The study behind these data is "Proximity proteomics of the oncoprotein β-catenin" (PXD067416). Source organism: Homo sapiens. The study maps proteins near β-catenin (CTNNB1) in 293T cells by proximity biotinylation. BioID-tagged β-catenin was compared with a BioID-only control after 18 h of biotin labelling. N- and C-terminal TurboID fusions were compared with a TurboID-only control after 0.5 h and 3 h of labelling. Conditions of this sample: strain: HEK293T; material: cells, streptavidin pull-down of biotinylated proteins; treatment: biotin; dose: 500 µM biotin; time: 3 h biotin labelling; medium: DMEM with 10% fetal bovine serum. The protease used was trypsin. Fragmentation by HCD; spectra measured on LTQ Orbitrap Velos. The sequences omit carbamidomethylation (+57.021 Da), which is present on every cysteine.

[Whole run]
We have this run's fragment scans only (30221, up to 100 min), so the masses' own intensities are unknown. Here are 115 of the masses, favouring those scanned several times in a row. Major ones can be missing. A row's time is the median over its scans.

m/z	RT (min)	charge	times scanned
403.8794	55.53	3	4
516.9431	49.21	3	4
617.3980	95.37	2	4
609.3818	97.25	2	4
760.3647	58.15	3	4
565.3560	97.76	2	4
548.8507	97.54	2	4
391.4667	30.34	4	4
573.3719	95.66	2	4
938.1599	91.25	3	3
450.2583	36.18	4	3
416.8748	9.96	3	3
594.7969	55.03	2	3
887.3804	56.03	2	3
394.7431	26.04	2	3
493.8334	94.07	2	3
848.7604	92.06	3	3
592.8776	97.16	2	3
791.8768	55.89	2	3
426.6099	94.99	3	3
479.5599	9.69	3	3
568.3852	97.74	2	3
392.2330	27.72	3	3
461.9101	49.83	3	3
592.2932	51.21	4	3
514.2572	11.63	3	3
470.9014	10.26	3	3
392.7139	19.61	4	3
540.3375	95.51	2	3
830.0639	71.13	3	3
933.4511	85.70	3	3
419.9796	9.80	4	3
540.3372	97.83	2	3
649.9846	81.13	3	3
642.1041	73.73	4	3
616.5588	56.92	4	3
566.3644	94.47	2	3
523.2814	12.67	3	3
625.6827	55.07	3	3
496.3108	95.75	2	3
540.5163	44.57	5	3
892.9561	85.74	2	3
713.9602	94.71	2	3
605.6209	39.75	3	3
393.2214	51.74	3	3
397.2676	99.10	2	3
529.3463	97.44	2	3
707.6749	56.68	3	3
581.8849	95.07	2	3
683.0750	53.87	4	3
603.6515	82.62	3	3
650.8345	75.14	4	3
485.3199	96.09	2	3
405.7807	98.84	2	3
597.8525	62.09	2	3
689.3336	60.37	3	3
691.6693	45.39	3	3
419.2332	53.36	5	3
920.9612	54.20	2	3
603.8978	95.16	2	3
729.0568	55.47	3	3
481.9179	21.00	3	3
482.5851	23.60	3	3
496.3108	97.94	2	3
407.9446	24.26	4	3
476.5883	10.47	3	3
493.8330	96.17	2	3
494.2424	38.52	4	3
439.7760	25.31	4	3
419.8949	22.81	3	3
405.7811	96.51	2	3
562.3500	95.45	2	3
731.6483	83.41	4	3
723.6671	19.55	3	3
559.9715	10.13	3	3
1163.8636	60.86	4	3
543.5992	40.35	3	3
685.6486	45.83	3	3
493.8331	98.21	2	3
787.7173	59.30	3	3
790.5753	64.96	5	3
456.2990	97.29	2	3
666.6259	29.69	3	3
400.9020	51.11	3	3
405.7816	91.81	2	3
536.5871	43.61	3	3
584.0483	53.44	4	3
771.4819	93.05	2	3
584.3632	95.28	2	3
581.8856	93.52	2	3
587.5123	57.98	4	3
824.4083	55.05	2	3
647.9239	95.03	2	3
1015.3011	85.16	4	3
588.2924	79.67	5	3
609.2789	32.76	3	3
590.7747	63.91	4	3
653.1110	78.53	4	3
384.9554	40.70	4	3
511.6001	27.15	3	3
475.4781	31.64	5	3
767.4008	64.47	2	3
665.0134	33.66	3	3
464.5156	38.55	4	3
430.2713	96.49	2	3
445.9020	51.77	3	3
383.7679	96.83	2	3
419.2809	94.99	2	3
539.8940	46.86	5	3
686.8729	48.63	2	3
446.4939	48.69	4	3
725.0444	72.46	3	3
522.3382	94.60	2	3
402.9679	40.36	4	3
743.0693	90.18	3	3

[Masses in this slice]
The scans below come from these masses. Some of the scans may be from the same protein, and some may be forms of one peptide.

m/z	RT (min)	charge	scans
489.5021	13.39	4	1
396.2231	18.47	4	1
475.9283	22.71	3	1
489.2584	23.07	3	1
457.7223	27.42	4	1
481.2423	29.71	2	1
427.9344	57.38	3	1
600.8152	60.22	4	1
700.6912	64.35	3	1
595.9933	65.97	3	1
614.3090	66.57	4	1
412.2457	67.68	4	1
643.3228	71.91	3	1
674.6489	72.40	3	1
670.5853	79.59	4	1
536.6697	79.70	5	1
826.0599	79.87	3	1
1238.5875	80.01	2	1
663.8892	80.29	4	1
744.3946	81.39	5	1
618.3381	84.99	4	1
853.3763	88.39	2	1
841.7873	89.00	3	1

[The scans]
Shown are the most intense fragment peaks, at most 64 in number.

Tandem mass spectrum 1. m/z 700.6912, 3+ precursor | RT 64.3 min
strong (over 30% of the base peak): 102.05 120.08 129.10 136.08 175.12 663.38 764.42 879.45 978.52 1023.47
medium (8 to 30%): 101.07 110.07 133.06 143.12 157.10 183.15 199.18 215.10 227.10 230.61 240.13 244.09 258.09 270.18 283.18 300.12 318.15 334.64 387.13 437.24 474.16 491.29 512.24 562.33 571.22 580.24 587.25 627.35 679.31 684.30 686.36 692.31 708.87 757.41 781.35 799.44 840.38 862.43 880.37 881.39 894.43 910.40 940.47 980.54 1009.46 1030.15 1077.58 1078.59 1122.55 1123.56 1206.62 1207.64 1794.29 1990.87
Candidate: IPCESPPLEVVDTTASTKR 0.98
Protein: Proliferation marker protein Ki-67 (MKI67, P46013)
Peaks accounted for: 102.05 imm(E); 175.12 y1; 183.15 a2; 215.10 internal VD; 258.09 internal PC; 387.13 internal PCE; 437.24 internal PPLE; 474.16 internal PCES; 491.29 y4; 562.33 y5; 571.22 internal PCESP; 587.25 b5; 663.38 y6; 684.30 b6; 757.41 y14++; 764.42 y7; 781.35 b7; 879.45 y8; 894.43 b8; 978.52 y9; 1023.47 b9; 1077.58 y10; 1078.59 y10 isotope; 1122.55 b10; 1123.56 b10 isotope; 1206.62 y11

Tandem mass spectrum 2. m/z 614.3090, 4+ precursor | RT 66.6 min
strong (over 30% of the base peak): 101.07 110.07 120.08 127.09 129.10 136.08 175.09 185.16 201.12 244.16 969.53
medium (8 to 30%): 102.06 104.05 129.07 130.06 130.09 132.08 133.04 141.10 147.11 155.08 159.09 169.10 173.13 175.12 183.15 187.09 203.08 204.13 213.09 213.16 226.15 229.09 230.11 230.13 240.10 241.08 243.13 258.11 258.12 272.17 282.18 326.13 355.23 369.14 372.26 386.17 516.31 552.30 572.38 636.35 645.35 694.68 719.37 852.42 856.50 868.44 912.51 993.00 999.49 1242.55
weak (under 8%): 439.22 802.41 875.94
Candidate: AMQEQLENYDFTKFHSLKPK 0.90
Protein: EH domain-containing protein 4 (EHD4, Q9H223)
Peaks accounted for: 101.07 imm(Q); 102.06 imm(E); 104.05 imm(M); 110.07 imm(H); 120.08 imm(F); 129.10 y1-H2O; 130.09 y1-NH3; 136.08 imm(Y); 147.11 y1; 175.09 a2; 203.08 b2; 226.15 y2-H2O; 244.16 y2; 355.23 y3-NH3; 372.26 y3; 386.17 internal QEQ; 572.38 y5; 856.50 y7; 868.44 y14-H2O++

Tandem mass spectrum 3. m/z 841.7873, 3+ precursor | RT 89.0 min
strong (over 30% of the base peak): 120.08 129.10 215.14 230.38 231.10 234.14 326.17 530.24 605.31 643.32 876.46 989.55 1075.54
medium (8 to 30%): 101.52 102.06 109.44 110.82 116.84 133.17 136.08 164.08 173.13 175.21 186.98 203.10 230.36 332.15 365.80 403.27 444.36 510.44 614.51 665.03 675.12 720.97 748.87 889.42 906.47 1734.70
Candidate: TETLNSFISVLETVIGTIEEIKS 0.90
Protein: AP-4 complex subunit beta-1 (AP4B1, Q9Y6B7)
Peaks accounted for: 102.06 imm(E); 120.08 imm(F); 203.10 a2; 215.14 internal TL; 231.10 b2; 234.14 y2; 332.15 b3; 605.31 y5; 876.46 y8; 889.42 b8-NH3; 989.55 y9

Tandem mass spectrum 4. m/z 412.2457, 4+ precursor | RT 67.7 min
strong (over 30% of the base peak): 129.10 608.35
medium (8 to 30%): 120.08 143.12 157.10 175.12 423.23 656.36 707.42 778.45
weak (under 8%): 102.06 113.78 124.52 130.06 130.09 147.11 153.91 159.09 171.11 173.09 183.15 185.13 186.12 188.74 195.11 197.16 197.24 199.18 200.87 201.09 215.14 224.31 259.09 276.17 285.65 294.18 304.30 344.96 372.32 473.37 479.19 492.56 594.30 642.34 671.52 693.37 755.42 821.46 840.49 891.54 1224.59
Candidate: VGVKEELLAVGKFTR 0.99
Protein: Proliferation marker protein Ki-67 (MKI67, P46013)
Peaks accounted for: 102.06 imm(E); 120.08 imm(F); 129.10 a2; 143.12 internal AV-CO; 157.10 b2; 171.11 internal AV; 175.12 y1; 185.13 internal LA; 186.12 internal GK; 259.09 internal EE; 276.17 y2; 423.23 y3; 608.35 y5; 642.34 b6; 707.42 y6; 755.42 b7; 778.45 y7; 891.54 y8

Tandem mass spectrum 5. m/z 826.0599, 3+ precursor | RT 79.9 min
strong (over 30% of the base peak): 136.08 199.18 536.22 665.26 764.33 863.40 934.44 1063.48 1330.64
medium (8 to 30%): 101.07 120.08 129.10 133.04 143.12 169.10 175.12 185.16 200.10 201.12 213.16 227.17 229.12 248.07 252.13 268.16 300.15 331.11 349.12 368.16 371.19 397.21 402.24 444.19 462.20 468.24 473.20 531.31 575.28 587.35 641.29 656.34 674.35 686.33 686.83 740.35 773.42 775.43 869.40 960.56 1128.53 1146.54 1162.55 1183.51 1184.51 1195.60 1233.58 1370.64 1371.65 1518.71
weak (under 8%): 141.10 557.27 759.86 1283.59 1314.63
Candidate: CSTLLVVGDNSPAVEAVVECNSR 0.90
Protein: Protein NDRG3 (NDRG3, Q9UGV2)
Peaks accounted for: 133.04 a1; 141.10 internal PA-CO; 169.10 internal PA; 175.12 y1; 185.16 internal LV-CO; 199.18 internal LL-CO; 201.12 internal VE-CO; 213.16 internal LV; 227.17 internal LL; 229.12 internal VE; 248.07 b2; 268.16 internal PAV; 300.15 internal AVE; 331.11 b3-H2O; 349.12 b3; 371.19 internal VVGD; 397.21 internal PAVE; 444.19 b4-H2O; 462.20 b4; 468.24 internal PAVEA; 536.22 y4; 557.27 b5-H2O; 575.28 b5; 656.34 b6-H2O; 665.26 y5; 674.35 b6; 764.33 y6; 773.42 b7; 863.40 y7; 934.44 y8; 1063.48 y9; 1128.53 b11-H2O; 1146.54 b11; 1162.55 y10; 1233.58 y11; 1314.63 b13; 1330.64 y12

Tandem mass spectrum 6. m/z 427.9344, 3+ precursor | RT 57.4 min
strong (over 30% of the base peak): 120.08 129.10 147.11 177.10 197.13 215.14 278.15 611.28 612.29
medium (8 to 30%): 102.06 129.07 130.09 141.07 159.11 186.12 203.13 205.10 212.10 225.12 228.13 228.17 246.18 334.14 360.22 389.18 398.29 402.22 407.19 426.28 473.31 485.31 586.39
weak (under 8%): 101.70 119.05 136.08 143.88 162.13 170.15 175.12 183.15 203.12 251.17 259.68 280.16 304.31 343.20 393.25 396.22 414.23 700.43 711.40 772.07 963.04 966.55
Candidate: VKVSAPNLLNVK 0.99
Protein: Ribosome quality control complex subunit NEMF (NEMF, O60524)
Peaks accounted for: 129.10 y1-H2O; 130.09 y1-NH3; 147.11 y1; 228.17 b2; 246.18 y2; 343.20 y3-NH3; 360.22 y3; 473.31 y4; 485.31 b5; 586.39 y5; 700.43 y6

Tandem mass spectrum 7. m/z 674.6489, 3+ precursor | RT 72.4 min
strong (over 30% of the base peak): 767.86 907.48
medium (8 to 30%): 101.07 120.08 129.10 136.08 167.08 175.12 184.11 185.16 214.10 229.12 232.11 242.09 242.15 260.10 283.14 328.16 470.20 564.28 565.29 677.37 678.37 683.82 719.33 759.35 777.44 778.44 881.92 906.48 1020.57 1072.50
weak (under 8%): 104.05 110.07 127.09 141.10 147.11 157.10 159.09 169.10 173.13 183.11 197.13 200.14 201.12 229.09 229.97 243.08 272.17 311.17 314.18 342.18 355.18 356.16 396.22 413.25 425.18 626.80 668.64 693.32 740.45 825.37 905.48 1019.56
Candidate: QMLDPANYGTGMERWPR 0.99
Protein: Proliferation marker protein Ki-67 (MKI67, P46013)
Peaks accounted for: 101.07 a1; 104.05 imm(M); 136.08 imm(Y); 141.10 internal PA-CO; 159.09 imm(W); 169.10 internal PA; 175.12 y1; 201.12 internal LD-CO; 229.12 internal LD; 232.11 a2; 242.09 b2-H2O; 243.08 b2-NH3; 260.10 b2; 272.17 y2; 283.14 internal PAN; 355.18 b3-H2O; 356.16 b3-NH3; 470.20 b4-H2O; 626.80 y10++; 668.64 p-H2O+++; 683.82 y11++; 719.33 y12++; 759.35 y13-NH3++; 767.86 y13++; 825.37 y14++; 881.92 y15++; 1072.50 y9-NH3
Probable second peptide in the scan: VGGNIEVLGFNAR [z=2] - 157.10 b2; 328.16 b4; 564.28 y5; 677.37 y6; 905.48 y8

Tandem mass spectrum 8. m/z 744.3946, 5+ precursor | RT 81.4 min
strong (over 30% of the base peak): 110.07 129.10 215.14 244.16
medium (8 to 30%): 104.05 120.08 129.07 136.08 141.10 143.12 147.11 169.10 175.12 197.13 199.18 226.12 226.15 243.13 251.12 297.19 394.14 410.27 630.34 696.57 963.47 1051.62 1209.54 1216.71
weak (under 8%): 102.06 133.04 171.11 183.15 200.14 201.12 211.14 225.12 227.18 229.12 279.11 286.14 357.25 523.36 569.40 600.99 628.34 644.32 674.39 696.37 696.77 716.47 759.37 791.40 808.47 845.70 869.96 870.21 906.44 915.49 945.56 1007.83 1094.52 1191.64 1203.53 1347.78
Candidate: EIPAKIIFEDDRCLAFHDISPQAPTHFLVIPK 0.90
Protein: Adenosine 5'-monophosphoramidase HINT1 (HINT1, P49773)
Peaks accounted for: 102.06 a1; 110.07 imm(H); 120.08 imm(F); 129.10 y1-H2O; 133.04 imm(C(cam)); 141.10 internal PA-CO; 147.11 y1; 169.10 internal PA; 183.15 internal IP-CO; 199.18 internal II-CO; 200.14 internal AK; 201.12 internal IS; 211.14 internal IP; 215.14 a2; 225.12 b2-H2O; 226.12 internal PQ; 226.15 y2-H2O; 227.18 internal II; 229.12 internal DI; 243.13 b2; 244.16 y2; 297.19 internal PAK; 357.25 y3; 410.27 internal IPAK; 523.36 internal PAKII; 569.40 y5; 674.39 y12++; 716.47 y6; 1051.62 y9; 1347.78 y12
Probable second peptide in the scan: MFDMGFEPQVMR [z=2] - 175.12 y1; 279.11 b2; 394.14 b3; 630.34 y5; 906.44 y7; 963.47 y8; 1094.52 y9; 1209.54 y10

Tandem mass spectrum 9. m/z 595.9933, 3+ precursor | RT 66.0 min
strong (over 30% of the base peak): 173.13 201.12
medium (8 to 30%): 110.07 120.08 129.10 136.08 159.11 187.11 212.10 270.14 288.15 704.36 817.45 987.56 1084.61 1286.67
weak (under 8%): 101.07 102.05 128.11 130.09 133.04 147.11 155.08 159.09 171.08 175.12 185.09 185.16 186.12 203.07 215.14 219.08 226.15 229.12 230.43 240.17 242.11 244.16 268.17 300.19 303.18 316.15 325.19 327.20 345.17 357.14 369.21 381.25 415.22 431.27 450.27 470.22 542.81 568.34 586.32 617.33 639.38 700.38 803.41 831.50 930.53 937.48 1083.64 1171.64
Candidate: SISVIDSPGILSGEKQR 0.99
Protein: EH domain-containing protein 4 (EHD4, Q9H223)
Peaks accounted for: 101.07 imm(Q); 102.05 imm(E); 155.08 internal PG; 159.11 internal SV-CO; 173.13 a2; 175.12 y1; 185.09 internal SP; 187.11 internal SV; 201.12 b2; 203.07 internal DS; 229.12 internal ID; 242.11 internal SPG; 268.17 internal PGI; 270.14 b3-H2O; 288.15 b3; 300.19 internal ISV; 303.18 y2; 316.15 internal IDS; 357.14 internal DSPG; 369.21 b4-H2O; 381.25 internal PGIL; 415.22 internal SVID; 431.27 y3; 542.81 y10++; 586.32 y11++; 617.33 y5; 700.38 y13++; 704.36 y6; 817.45 y7; 930.53 y8; 987.56 y9; 1084.61 y10; 1171.64 y11; 1286.67 y12

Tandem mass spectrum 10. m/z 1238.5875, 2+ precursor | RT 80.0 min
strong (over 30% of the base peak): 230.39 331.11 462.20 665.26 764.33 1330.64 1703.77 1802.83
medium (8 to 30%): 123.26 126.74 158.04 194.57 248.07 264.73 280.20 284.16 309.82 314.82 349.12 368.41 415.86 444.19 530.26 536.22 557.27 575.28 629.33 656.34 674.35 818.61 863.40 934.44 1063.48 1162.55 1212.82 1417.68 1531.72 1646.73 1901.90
The same neutral mass as scan 5, at another charge and at about the same time. Shared peaks include that scan's y4, y5, y6, y7, y8, y9, y10 and y12.
Candidate: CSTLLVVGDNSPAVEAVVECNSR 0.99
Protein: Protein NDRG3 (NDRG3, Q9UGV2)
Peaks accounted for: 248.07 b2; 331.11 b3-H2O; 349.12 b3; 444.19 b4-H2O; 462.20 b4; 536.22 y4; 557.27 b5-H2O; 575.28 b5; 656.34 b6-H2O; 665.26 y5; 674.35 b6; 764.33 y6; 863.40 y7; 934.44 y8; 1063.48 y9; 1162.55 y10; 1330.64 y12; 1417.68 y13; 1531.72 y14; 1646.73 y15; 1703.77 y16; 1802.83 y17; 1901.90 y18

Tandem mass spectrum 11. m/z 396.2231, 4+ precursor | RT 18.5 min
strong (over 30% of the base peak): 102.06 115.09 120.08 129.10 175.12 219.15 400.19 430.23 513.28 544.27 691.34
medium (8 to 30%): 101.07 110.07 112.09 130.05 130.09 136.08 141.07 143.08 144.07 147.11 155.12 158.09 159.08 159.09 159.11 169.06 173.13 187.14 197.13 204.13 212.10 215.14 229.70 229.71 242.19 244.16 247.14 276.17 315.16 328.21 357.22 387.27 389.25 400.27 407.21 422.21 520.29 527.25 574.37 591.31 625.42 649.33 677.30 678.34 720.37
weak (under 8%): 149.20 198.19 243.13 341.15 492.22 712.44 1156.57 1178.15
Candidate: RAGDLLEDSPKRPK 0.99
Protein: Hepatoma-derived growth factor (HDGF, P51858)
Peaks accounted for: 102.06 imm(E); 112.09 imm(R-NH3); 129.10 y1-H2O; 130.09 y1-NH3; 147.11 y1; 244.16 y2; 400.19 b4; 400.27 y3; 513.28 b5; 625.42 y5; 712.44 y6
Probable second peptide in the scan: AAELMTR [z=2] - 143.08 b2; 175.12 y1; 276.17 y2; 407.21 y3; 520.29 y4; 649.33 y5; 720.37 y6

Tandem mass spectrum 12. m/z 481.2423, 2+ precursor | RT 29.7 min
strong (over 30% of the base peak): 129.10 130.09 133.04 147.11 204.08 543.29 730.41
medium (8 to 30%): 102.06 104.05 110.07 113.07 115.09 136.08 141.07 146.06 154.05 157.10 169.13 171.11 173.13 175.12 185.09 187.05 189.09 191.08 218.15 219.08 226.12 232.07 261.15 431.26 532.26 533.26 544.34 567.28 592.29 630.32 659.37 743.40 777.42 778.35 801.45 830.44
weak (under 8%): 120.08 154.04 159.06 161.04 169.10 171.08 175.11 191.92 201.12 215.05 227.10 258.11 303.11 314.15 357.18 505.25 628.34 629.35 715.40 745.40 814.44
Candidate: CAADLGLNK 0.99
Protein: Adenosine 5'-monophosphoramidase HINT1 (HINT1, P49773)
Peaks accounted for: 129.10 y1-H2O; 130.09 y1-NH3; 133.04 a1; 147.11 y1; 204.08 a2; 232.07 b2; 258.11 internal AAD; 261.15 y2; 303.11 b3; 357.18 internal ADLG; 431.26 y4; 544.34 y5; 659.37 y6; 730.41 y7; 801.45 y8

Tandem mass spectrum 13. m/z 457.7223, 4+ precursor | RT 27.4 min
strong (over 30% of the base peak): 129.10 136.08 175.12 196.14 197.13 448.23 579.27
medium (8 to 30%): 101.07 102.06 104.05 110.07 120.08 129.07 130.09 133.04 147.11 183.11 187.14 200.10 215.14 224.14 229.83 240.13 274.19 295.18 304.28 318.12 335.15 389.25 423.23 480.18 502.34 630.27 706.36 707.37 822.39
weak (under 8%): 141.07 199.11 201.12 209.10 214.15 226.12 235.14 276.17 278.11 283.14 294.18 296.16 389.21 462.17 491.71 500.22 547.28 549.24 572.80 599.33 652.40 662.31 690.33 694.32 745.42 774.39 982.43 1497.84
Candidate: QLAQKYNCDKMICR 0.99
Protein: Ubiquitin-ribosomal protein eL40 fusion protein (UBA52, P62987)
Peaks accounted for: 101.07 a1; 104.05 imm(M); 133.04 imm(C(cam)); 136.08 imm(Y); 175.12 y1; 214.15 a2; 224.14 b2-H2O; 276.17 b5-H2O++; 295.18 b3-H2O; 296.16 b3-NH3; 318.12 y2-NH3; 335.15 y2; 423.23 b4-H2O; 448.23 y3; 491.71 y7++; 579.27 y4; 630.27 y9++; 694.32 y10++; 707.37 y5; 822.39 y6; 982.43 y7

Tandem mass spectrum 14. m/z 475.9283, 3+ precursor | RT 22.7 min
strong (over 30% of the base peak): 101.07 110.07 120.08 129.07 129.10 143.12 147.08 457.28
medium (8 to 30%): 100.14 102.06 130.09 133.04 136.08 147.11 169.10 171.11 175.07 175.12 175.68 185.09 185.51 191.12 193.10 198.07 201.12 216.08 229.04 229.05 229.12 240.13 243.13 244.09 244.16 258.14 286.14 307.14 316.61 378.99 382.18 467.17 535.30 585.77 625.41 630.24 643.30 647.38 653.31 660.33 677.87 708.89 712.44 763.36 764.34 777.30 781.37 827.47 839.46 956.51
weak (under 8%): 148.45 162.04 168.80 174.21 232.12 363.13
Relative to scan 11, this peptide measures about 156.10 Da lighter. Recurring here: scan 11's y1, y2, y5 and y6. Shifted by that mass: scan 11's b4 to 244.09 (b3 here).
Candidate: AGDLLEDSPKRPK 0.99
Protein: Hepatoma-derived growth factor (HDGF, P51858)
Peaks accounted for: 101.07 a2; 102.06 imm(E); 129.07 b2; 129.10 y1-H2O; 130.09 y1-NH3; 147.11 y1; 244.09 b3; 244.16 y2; 286.14 internal GDL; 535.30 y9++; 625.41 y5; 677.87 y12++; 712.44 y6; 827.47 y7; 956.51 y8

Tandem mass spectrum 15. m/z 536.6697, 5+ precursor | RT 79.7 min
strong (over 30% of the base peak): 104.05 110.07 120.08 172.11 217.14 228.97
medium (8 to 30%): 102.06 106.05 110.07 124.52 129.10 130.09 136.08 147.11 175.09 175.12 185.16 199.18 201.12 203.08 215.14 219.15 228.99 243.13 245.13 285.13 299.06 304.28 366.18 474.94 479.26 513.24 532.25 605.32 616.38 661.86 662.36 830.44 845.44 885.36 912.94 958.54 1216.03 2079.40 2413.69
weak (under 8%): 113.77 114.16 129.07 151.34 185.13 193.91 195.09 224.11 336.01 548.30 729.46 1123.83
Candidate: MLEVHFVGDDDVLNHILDREGGAK 0.90
Protein: Origin recognition complex subunit 2 (ORC2, Q13416)
Peaks accounted for: 102.06 imm(E); 104.05 imm(M); 110.07 imm(H); 120.08 imm(F); 129.07 internal GA; 129.10 y1-H2O; 130.09 y1-NH3; 147.11 y1; 201.12 y2-NH3; 215.14 internal LE-CO; 217.14 a2; 243.13 internal LE; 245.13 b2; 285.13 internal HF; 366.18 internal EVH; 479.26 internal LEVH; 513.24 internal EVHF; 548.30 y10++; 605.32 y11++; 661.86 y12++; 662.36 y12++ isotope; 845.44 y8; 958.54 y9

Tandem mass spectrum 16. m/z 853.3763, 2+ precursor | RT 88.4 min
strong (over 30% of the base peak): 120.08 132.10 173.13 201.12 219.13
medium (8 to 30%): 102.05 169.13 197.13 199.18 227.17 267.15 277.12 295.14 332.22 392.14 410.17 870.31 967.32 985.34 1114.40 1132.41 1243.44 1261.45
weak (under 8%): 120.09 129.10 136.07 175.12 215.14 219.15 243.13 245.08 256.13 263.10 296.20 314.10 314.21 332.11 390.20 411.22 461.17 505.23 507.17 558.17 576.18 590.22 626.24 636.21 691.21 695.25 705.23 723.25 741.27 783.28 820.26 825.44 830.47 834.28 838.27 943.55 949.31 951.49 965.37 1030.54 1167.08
Candidate: FFDSEDEDFEILSL 0.99
Protein: Cysteine protease ATG4B (ATG4B, Q9Y4P1)
Peaks accounted for: 102.05 imm(E); 120.08 imm(F); 132.10 y1; 199.18 internal IL-CO; 201.12 y2-H2O; 215.14 internal EI-CO; 219.13 y2; 227.17 internal IL; 243.13 internal EI; 245.08 internal ED; 263.10 internal FD; 267.15 a2; 277.12 internal FE; 295.14 b2; 314.10 internal DSE-H2O; 314.21 y3-H2O; 332.11 internal DSE; 332.22 y3; 390.20 internal FEI; 392.14 internal EDF; 410.17 b3; 505.23 internal DFEI; 507.17 internal DEDF; 626.24 b5; 741.27 b6; 870.31 b7; 967.32 b8-H2O; 985.34 b8; 1114.40 b9-H2O; 1132.41 b9; 1243.44 b10-H2O; 1261.45 b10

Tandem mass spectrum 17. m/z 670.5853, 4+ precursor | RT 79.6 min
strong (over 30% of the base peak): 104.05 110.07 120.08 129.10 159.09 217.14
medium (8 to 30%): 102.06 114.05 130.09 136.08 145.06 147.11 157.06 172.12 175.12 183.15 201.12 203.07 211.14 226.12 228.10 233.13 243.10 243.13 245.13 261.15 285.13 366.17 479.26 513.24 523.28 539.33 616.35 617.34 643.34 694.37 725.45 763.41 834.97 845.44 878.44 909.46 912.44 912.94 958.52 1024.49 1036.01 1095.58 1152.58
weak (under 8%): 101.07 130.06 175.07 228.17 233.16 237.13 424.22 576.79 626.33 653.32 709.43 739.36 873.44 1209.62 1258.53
The same neutral mass as scan 15, in a different charge state and at about the same time. Shared peaks include scan 15's b2, y1, y8 and y9.
Candidate: MLEVHFVGDDDVLNHILDREGGAK 0.90
Protein: Origin recognition complex subunit 2 (ORC2, Q13416)
Peaks accounted for: 102.06 imm(E); 104.05 imm(M); 110.07 imm(H); 120.08 imm(F); 129.10 y1-H2O; 130.09 y1-NH3; 147.11 y1; 201.12 y2-NH3; 217.14 a2; 245.13 b2; 366.17 internal EVH; 479.26 internal LEVH; 513.24 internal EVHF; 617.34 y6; 739.36 b6-H2O; 845.44 y8; 912.44 y17++; 912.94 y17++ isotope; 958.52 y9; 1095.58 y10; 1209.62 y11; 1258.53 b11

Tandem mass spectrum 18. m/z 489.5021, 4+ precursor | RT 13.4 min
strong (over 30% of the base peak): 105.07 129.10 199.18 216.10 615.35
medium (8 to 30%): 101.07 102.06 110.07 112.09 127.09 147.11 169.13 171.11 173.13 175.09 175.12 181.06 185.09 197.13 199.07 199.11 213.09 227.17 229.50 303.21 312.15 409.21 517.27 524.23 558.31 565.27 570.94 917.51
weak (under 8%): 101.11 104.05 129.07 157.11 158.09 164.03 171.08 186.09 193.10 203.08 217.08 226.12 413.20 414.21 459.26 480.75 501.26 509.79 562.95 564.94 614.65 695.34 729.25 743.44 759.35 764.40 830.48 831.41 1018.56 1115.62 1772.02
Candidate: SQPDPVDTPTSSKPQSKR 0.99
Protein: Proliferation marker protein Ki-67 (MKI67, P46013)
Peaks accounted for: 101.07 imm(Q); 101.11 imm(K); 112.09 imm(R-NH3); 157.11 y1-H2O; 158.09 y1-NH3; 175.12 y1; 199.07 b2-NH3; 216.10 b2; 303.21 y2; 312.15 internal DPV; 409.21 internal PDPV; 413.20 internal PVDT; 459.26 y8++; 501.26 y9-NH3++; 509.79 y9++; 524.23 internal PDPVD; 558.31 y10++; 615.35 y5; 743.44 y6; 764.40 y14++; 830.48 y7; 917.51 y8; 1018.56 y9; 1115.62 y10

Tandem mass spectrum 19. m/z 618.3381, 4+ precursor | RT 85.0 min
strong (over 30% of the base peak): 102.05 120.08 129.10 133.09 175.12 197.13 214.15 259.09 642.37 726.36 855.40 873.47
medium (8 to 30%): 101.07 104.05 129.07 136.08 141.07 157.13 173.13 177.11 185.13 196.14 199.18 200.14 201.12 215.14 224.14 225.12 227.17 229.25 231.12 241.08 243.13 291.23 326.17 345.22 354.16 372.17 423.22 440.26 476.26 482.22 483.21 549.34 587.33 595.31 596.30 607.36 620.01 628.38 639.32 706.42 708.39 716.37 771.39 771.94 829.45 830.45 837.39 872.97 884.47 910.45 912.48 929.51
Candidate: QLEELLSDMKADVTRLPATIAR 0.90
Protein: Chromodomain-helicase-DNA-binding protein 4 (CHD4, Q14839)
Peaks accounted for: 101.07 a1; 102.05 imm(E); 104.05 imm(M); 175.12 y1; 214.15 a2; 224.14 b2-H2O; 225.12 b2-NH3; 354.16 b3-NH3; 372.17 internal LEE; 482.22 b4-H2O; 483.21 b4-NH3; 549.34 y10++; 595.31 b5-H2O; 620.01 y17+++; 628.38 y6; 642.37 y12++; 706.42 y13++; 708.39 b6-H2O; 771.94 y14++; 829.45 y15++; 872.97 y16++; 873.47 y16++ isotope; 910.45 b8-H2O; 929.51 y17++
Probable second peptide in the scan: AIEKVDDLLESYMGIR [z=3] - 185.13 b2; 345.22 y3; 476.26 y4; 639.32 y5; 726.36 y6; 771.39 b7; 855.40 y7; 884.47 b8

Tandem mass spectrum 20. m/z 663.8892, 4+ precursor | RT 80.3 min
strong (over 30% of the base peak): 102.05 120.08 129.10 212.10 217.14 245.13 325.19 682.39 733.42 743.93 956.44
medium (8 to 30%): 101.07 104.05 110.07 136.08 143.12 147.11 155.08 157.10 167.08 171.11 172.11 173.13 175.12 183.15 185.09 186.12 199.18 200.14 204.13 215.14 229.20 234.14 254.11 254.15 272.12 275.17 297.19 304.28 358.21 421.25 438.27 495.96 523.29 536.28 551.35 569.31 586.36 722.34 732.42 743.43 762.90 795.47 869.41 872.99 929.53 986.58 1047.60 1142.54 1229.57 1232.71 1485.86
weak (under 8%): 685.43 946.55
Candidate: MLLPNILLTGTPGVGKTTLGKELASK 0.99
Protein: Adenylate kinase isoenzyme 6 (AK6, Q9Y3D8)
Peaks accounted for: 102.05 imm(E); 104.05 imm(M); 129.10 y1-H2O; 147.11 y1; 217.14 a2; 234.14 y2; 245.13 b2; 254.15 internal PGV; 325.19 internal LPN; 358.21 b3; 438.27 internal LLPN; 495.96 y15+++; 551.35 internal PNILL; 569.31 b5; 682.39 b6; 732.42 y7; 733.42 y22+++; 743.43 y15++; 743.93 y15++ isotope; 795.47 b7; 872.99 y18++; 929.53 y19++; 946.55 y9; 1047.60 y10; 1232.71 y12; 1485.86 y15

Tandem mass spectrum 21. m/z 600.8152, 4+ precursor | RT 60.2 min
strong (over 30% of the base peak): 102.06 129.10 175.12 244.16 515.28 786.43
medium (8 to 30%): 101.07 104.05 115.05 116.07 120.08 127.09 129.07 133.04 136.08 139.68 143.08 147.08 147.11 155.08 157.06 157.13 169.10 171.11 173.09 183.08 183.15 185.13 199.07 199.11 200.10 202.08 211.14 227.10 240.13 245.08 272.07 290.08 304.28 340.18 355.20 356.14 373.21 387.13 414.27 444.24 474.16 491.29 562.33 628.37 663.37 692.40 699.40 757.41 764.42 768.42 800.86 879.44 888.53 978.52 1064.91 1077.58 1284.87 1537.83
Against scan 1, the neutral mass is about 300.18 Da heavier. Shared peaks include that scan's y4, y5, y6, y7, y8, y9, y10 and y14++.
Candidate: ATKIPCESPPLEVVDTTASTKR 0.99
Protein: Proliferation marker protein Ki-67 (MKI67, P46013)
Peaks accounted for: 102.06 imm(E); 133.04 imm(C(cam)); 155.08 b2-H2O; 173.09 b2; 175.12 y1; 414.27 b4; 491.29 y4; 562.33 y5; 663.37 y6; 757.41 y14++; 764.42 y7; 879.44 y8; 978.52 y9; 1077.58 y10

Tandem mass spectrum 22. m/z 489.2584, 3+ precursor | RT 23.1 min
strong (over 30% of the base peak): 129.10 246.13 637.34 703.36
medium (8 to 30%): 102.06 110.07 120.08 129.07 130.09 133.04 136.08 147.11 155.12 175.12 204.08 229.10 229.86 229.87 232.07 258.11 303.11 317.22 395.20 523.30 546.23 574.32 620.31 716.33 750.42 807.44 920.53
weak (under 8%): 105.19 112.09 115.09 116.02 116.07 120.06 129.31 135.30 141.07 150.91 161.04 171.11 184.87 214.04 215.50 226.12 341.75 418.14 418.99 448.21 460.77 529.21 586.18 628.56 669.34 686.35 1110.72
Candidate: KCAADLGLNKGYR 0.99
Protein: Adenosine 5'-monophosphoramidase HINT1 (HINT1, P49773)
Peaks accounted for: 112.09 imm(R-NH3); 133.04 imm(C(cam)); 136.08 imm(Y); 175.12 y1; 258.11 internal AAD; 303.11 internal CAA; 395.20 y3; 418.14 internal CAAD; 460.77 y8++; 523.30 y4; 529.21 b5-NH3; 546.23 b5; 620.31 y5-NH3; 637.34 y5; 669.34 y12++; 716.33 b7; 750.42 y6; 807.44 y7; 920.53 y8

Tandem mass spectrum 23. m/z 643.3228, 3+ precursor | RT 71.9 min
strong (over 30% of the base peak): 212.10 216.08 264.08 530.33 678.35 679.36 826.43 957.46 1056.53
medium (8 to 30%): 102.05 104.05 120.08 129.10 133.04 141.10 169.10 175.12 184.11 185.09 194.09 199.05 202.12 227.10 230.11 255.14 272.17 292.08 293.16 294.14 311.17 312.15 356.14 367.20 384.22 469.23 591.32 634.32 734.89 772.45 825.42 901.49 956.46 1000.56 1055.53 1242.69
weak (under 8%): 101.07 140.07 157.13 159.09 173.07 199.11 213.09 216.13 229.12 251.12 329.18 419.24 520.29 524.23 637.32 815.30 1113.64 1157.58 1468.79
Candidate: CMPAPEEIVEELPASKK 0.99
Protein: Proliferation marker protein Ki-67 (MKI67, P46013)
Peaks accounted for: 102.05 imm(E); 104.05 imm(M); 129.10 y1-H2O; 133.04 a1; 264.08 a2; 292.08 b2; 530.33 y5; 637.32 p-H2O+++; 734.89 y13++; 772.45 y7; 815.30 b7; 901.49 y8; 1000.56 y9; 1113.64 y10; 1242.69 y11; 1468.79 y13
Probable second peptide in the scan: QTVMFSATFPR [z=2] - 175.12 y1; 230.11 b2; 272.17 y2; 329.18 b3; 419.24 y3; 520.29 y4; 591.32 y5; 678.35 y6; 825.42 y7; 956.46 y8; 1055.53 y9

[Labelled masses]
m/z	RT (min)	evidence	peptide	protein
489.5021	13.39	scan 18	SQPDPVDTPTSSKPQSKR	MKI67
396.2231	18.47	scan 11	RAGDLLEDSPKRPK	HDGF
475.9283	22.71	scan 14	AGDLLEDSPKRPK	HDGF
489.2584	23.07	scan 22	KCAADLGLNKGYR	HINT1
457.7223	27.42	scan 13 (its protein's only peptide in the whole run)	QLAQKYNCDKMICR	UBA52 (rests on one peptide)
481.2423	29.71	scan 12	CAADLGLNK	HINT1
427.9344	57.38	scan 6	VKVSAPNLLNVK	NEMF
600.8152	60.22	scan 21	ATKIPCESPPLEVVDTTASTKR	MKI67
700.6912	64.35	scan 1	IPCESPPLEVVDTTASTKR	MKI67
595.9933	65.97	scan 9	SISVIDSPGILSGEKQR	EHD4
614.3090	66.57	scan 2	AMQEQLENYDFTKFHSLKPK	EHD4
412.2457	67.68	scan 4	VGVKEELLAVGKFTR	MKI67
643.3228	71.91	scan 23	CMPAPEEIVEELPASKK	MKI67
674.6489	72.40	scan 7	QMLDPANYGTGMERWPR	MKI67
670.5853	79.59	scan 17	MLEVHFVGDDDVLNHILDREGGAK	ORC2
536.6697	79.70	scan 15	MLEVHFVGDDDVLNHILDREGGAK	ORC2
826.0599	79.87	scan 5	CSTLLVVGDNSPAVEAVVECNSR	NDRG3
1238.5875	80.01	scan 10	CSTLLVVGDNSPAVEAVVECNSR	NDRG3
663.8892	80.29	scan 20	MLLPNILLTGTPGVGKTTLGKELASK	AK6
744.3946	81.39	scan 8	EIPAKIIFEDDRCLAFHDISPQAPTHFLVIPK	HINT1
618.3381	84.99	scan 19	QLEELLSDMKADVTRLPATIAR	CHD4
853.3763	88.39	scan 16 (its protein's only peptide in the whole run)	FFDSEDEDFEILSL	ATG4B (rests on one peptide)
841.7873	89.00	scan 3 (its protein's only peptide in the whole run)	TETLNSFISVLETVIGTIEEIKS	AP4B1 (rests on one peptide)

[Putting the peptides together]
- Scans 1, 4, 7, 18, 21 and 23: 6 peptides of Proliferation marker protein Ki-67 (MKI67, P46013). These scans cover residues 1032-1046, 1496-1513, 2048-2064, 2701-2722 and 3014-3030 of its 3256 residues.
- Scans 2 and 9: 2 peptides of EH domain-containing protein 4 (EHD4, Q9H223). These scans cover residues 151-167 and 361-380 of its 541 residues.
- Scans 8, 12 and 22: 3 peptides of Adenosine 5'-monophosphoramidase HINT1 (HINT1, P49773). These scans cover residues 26-57 and 83-95 of its 126 residues.
- Scans 11 and 14: 2 peptides of Hepatoma-derived growth factor (HDGF, P51858). These scans cover residues 157-170 of its 240 residues.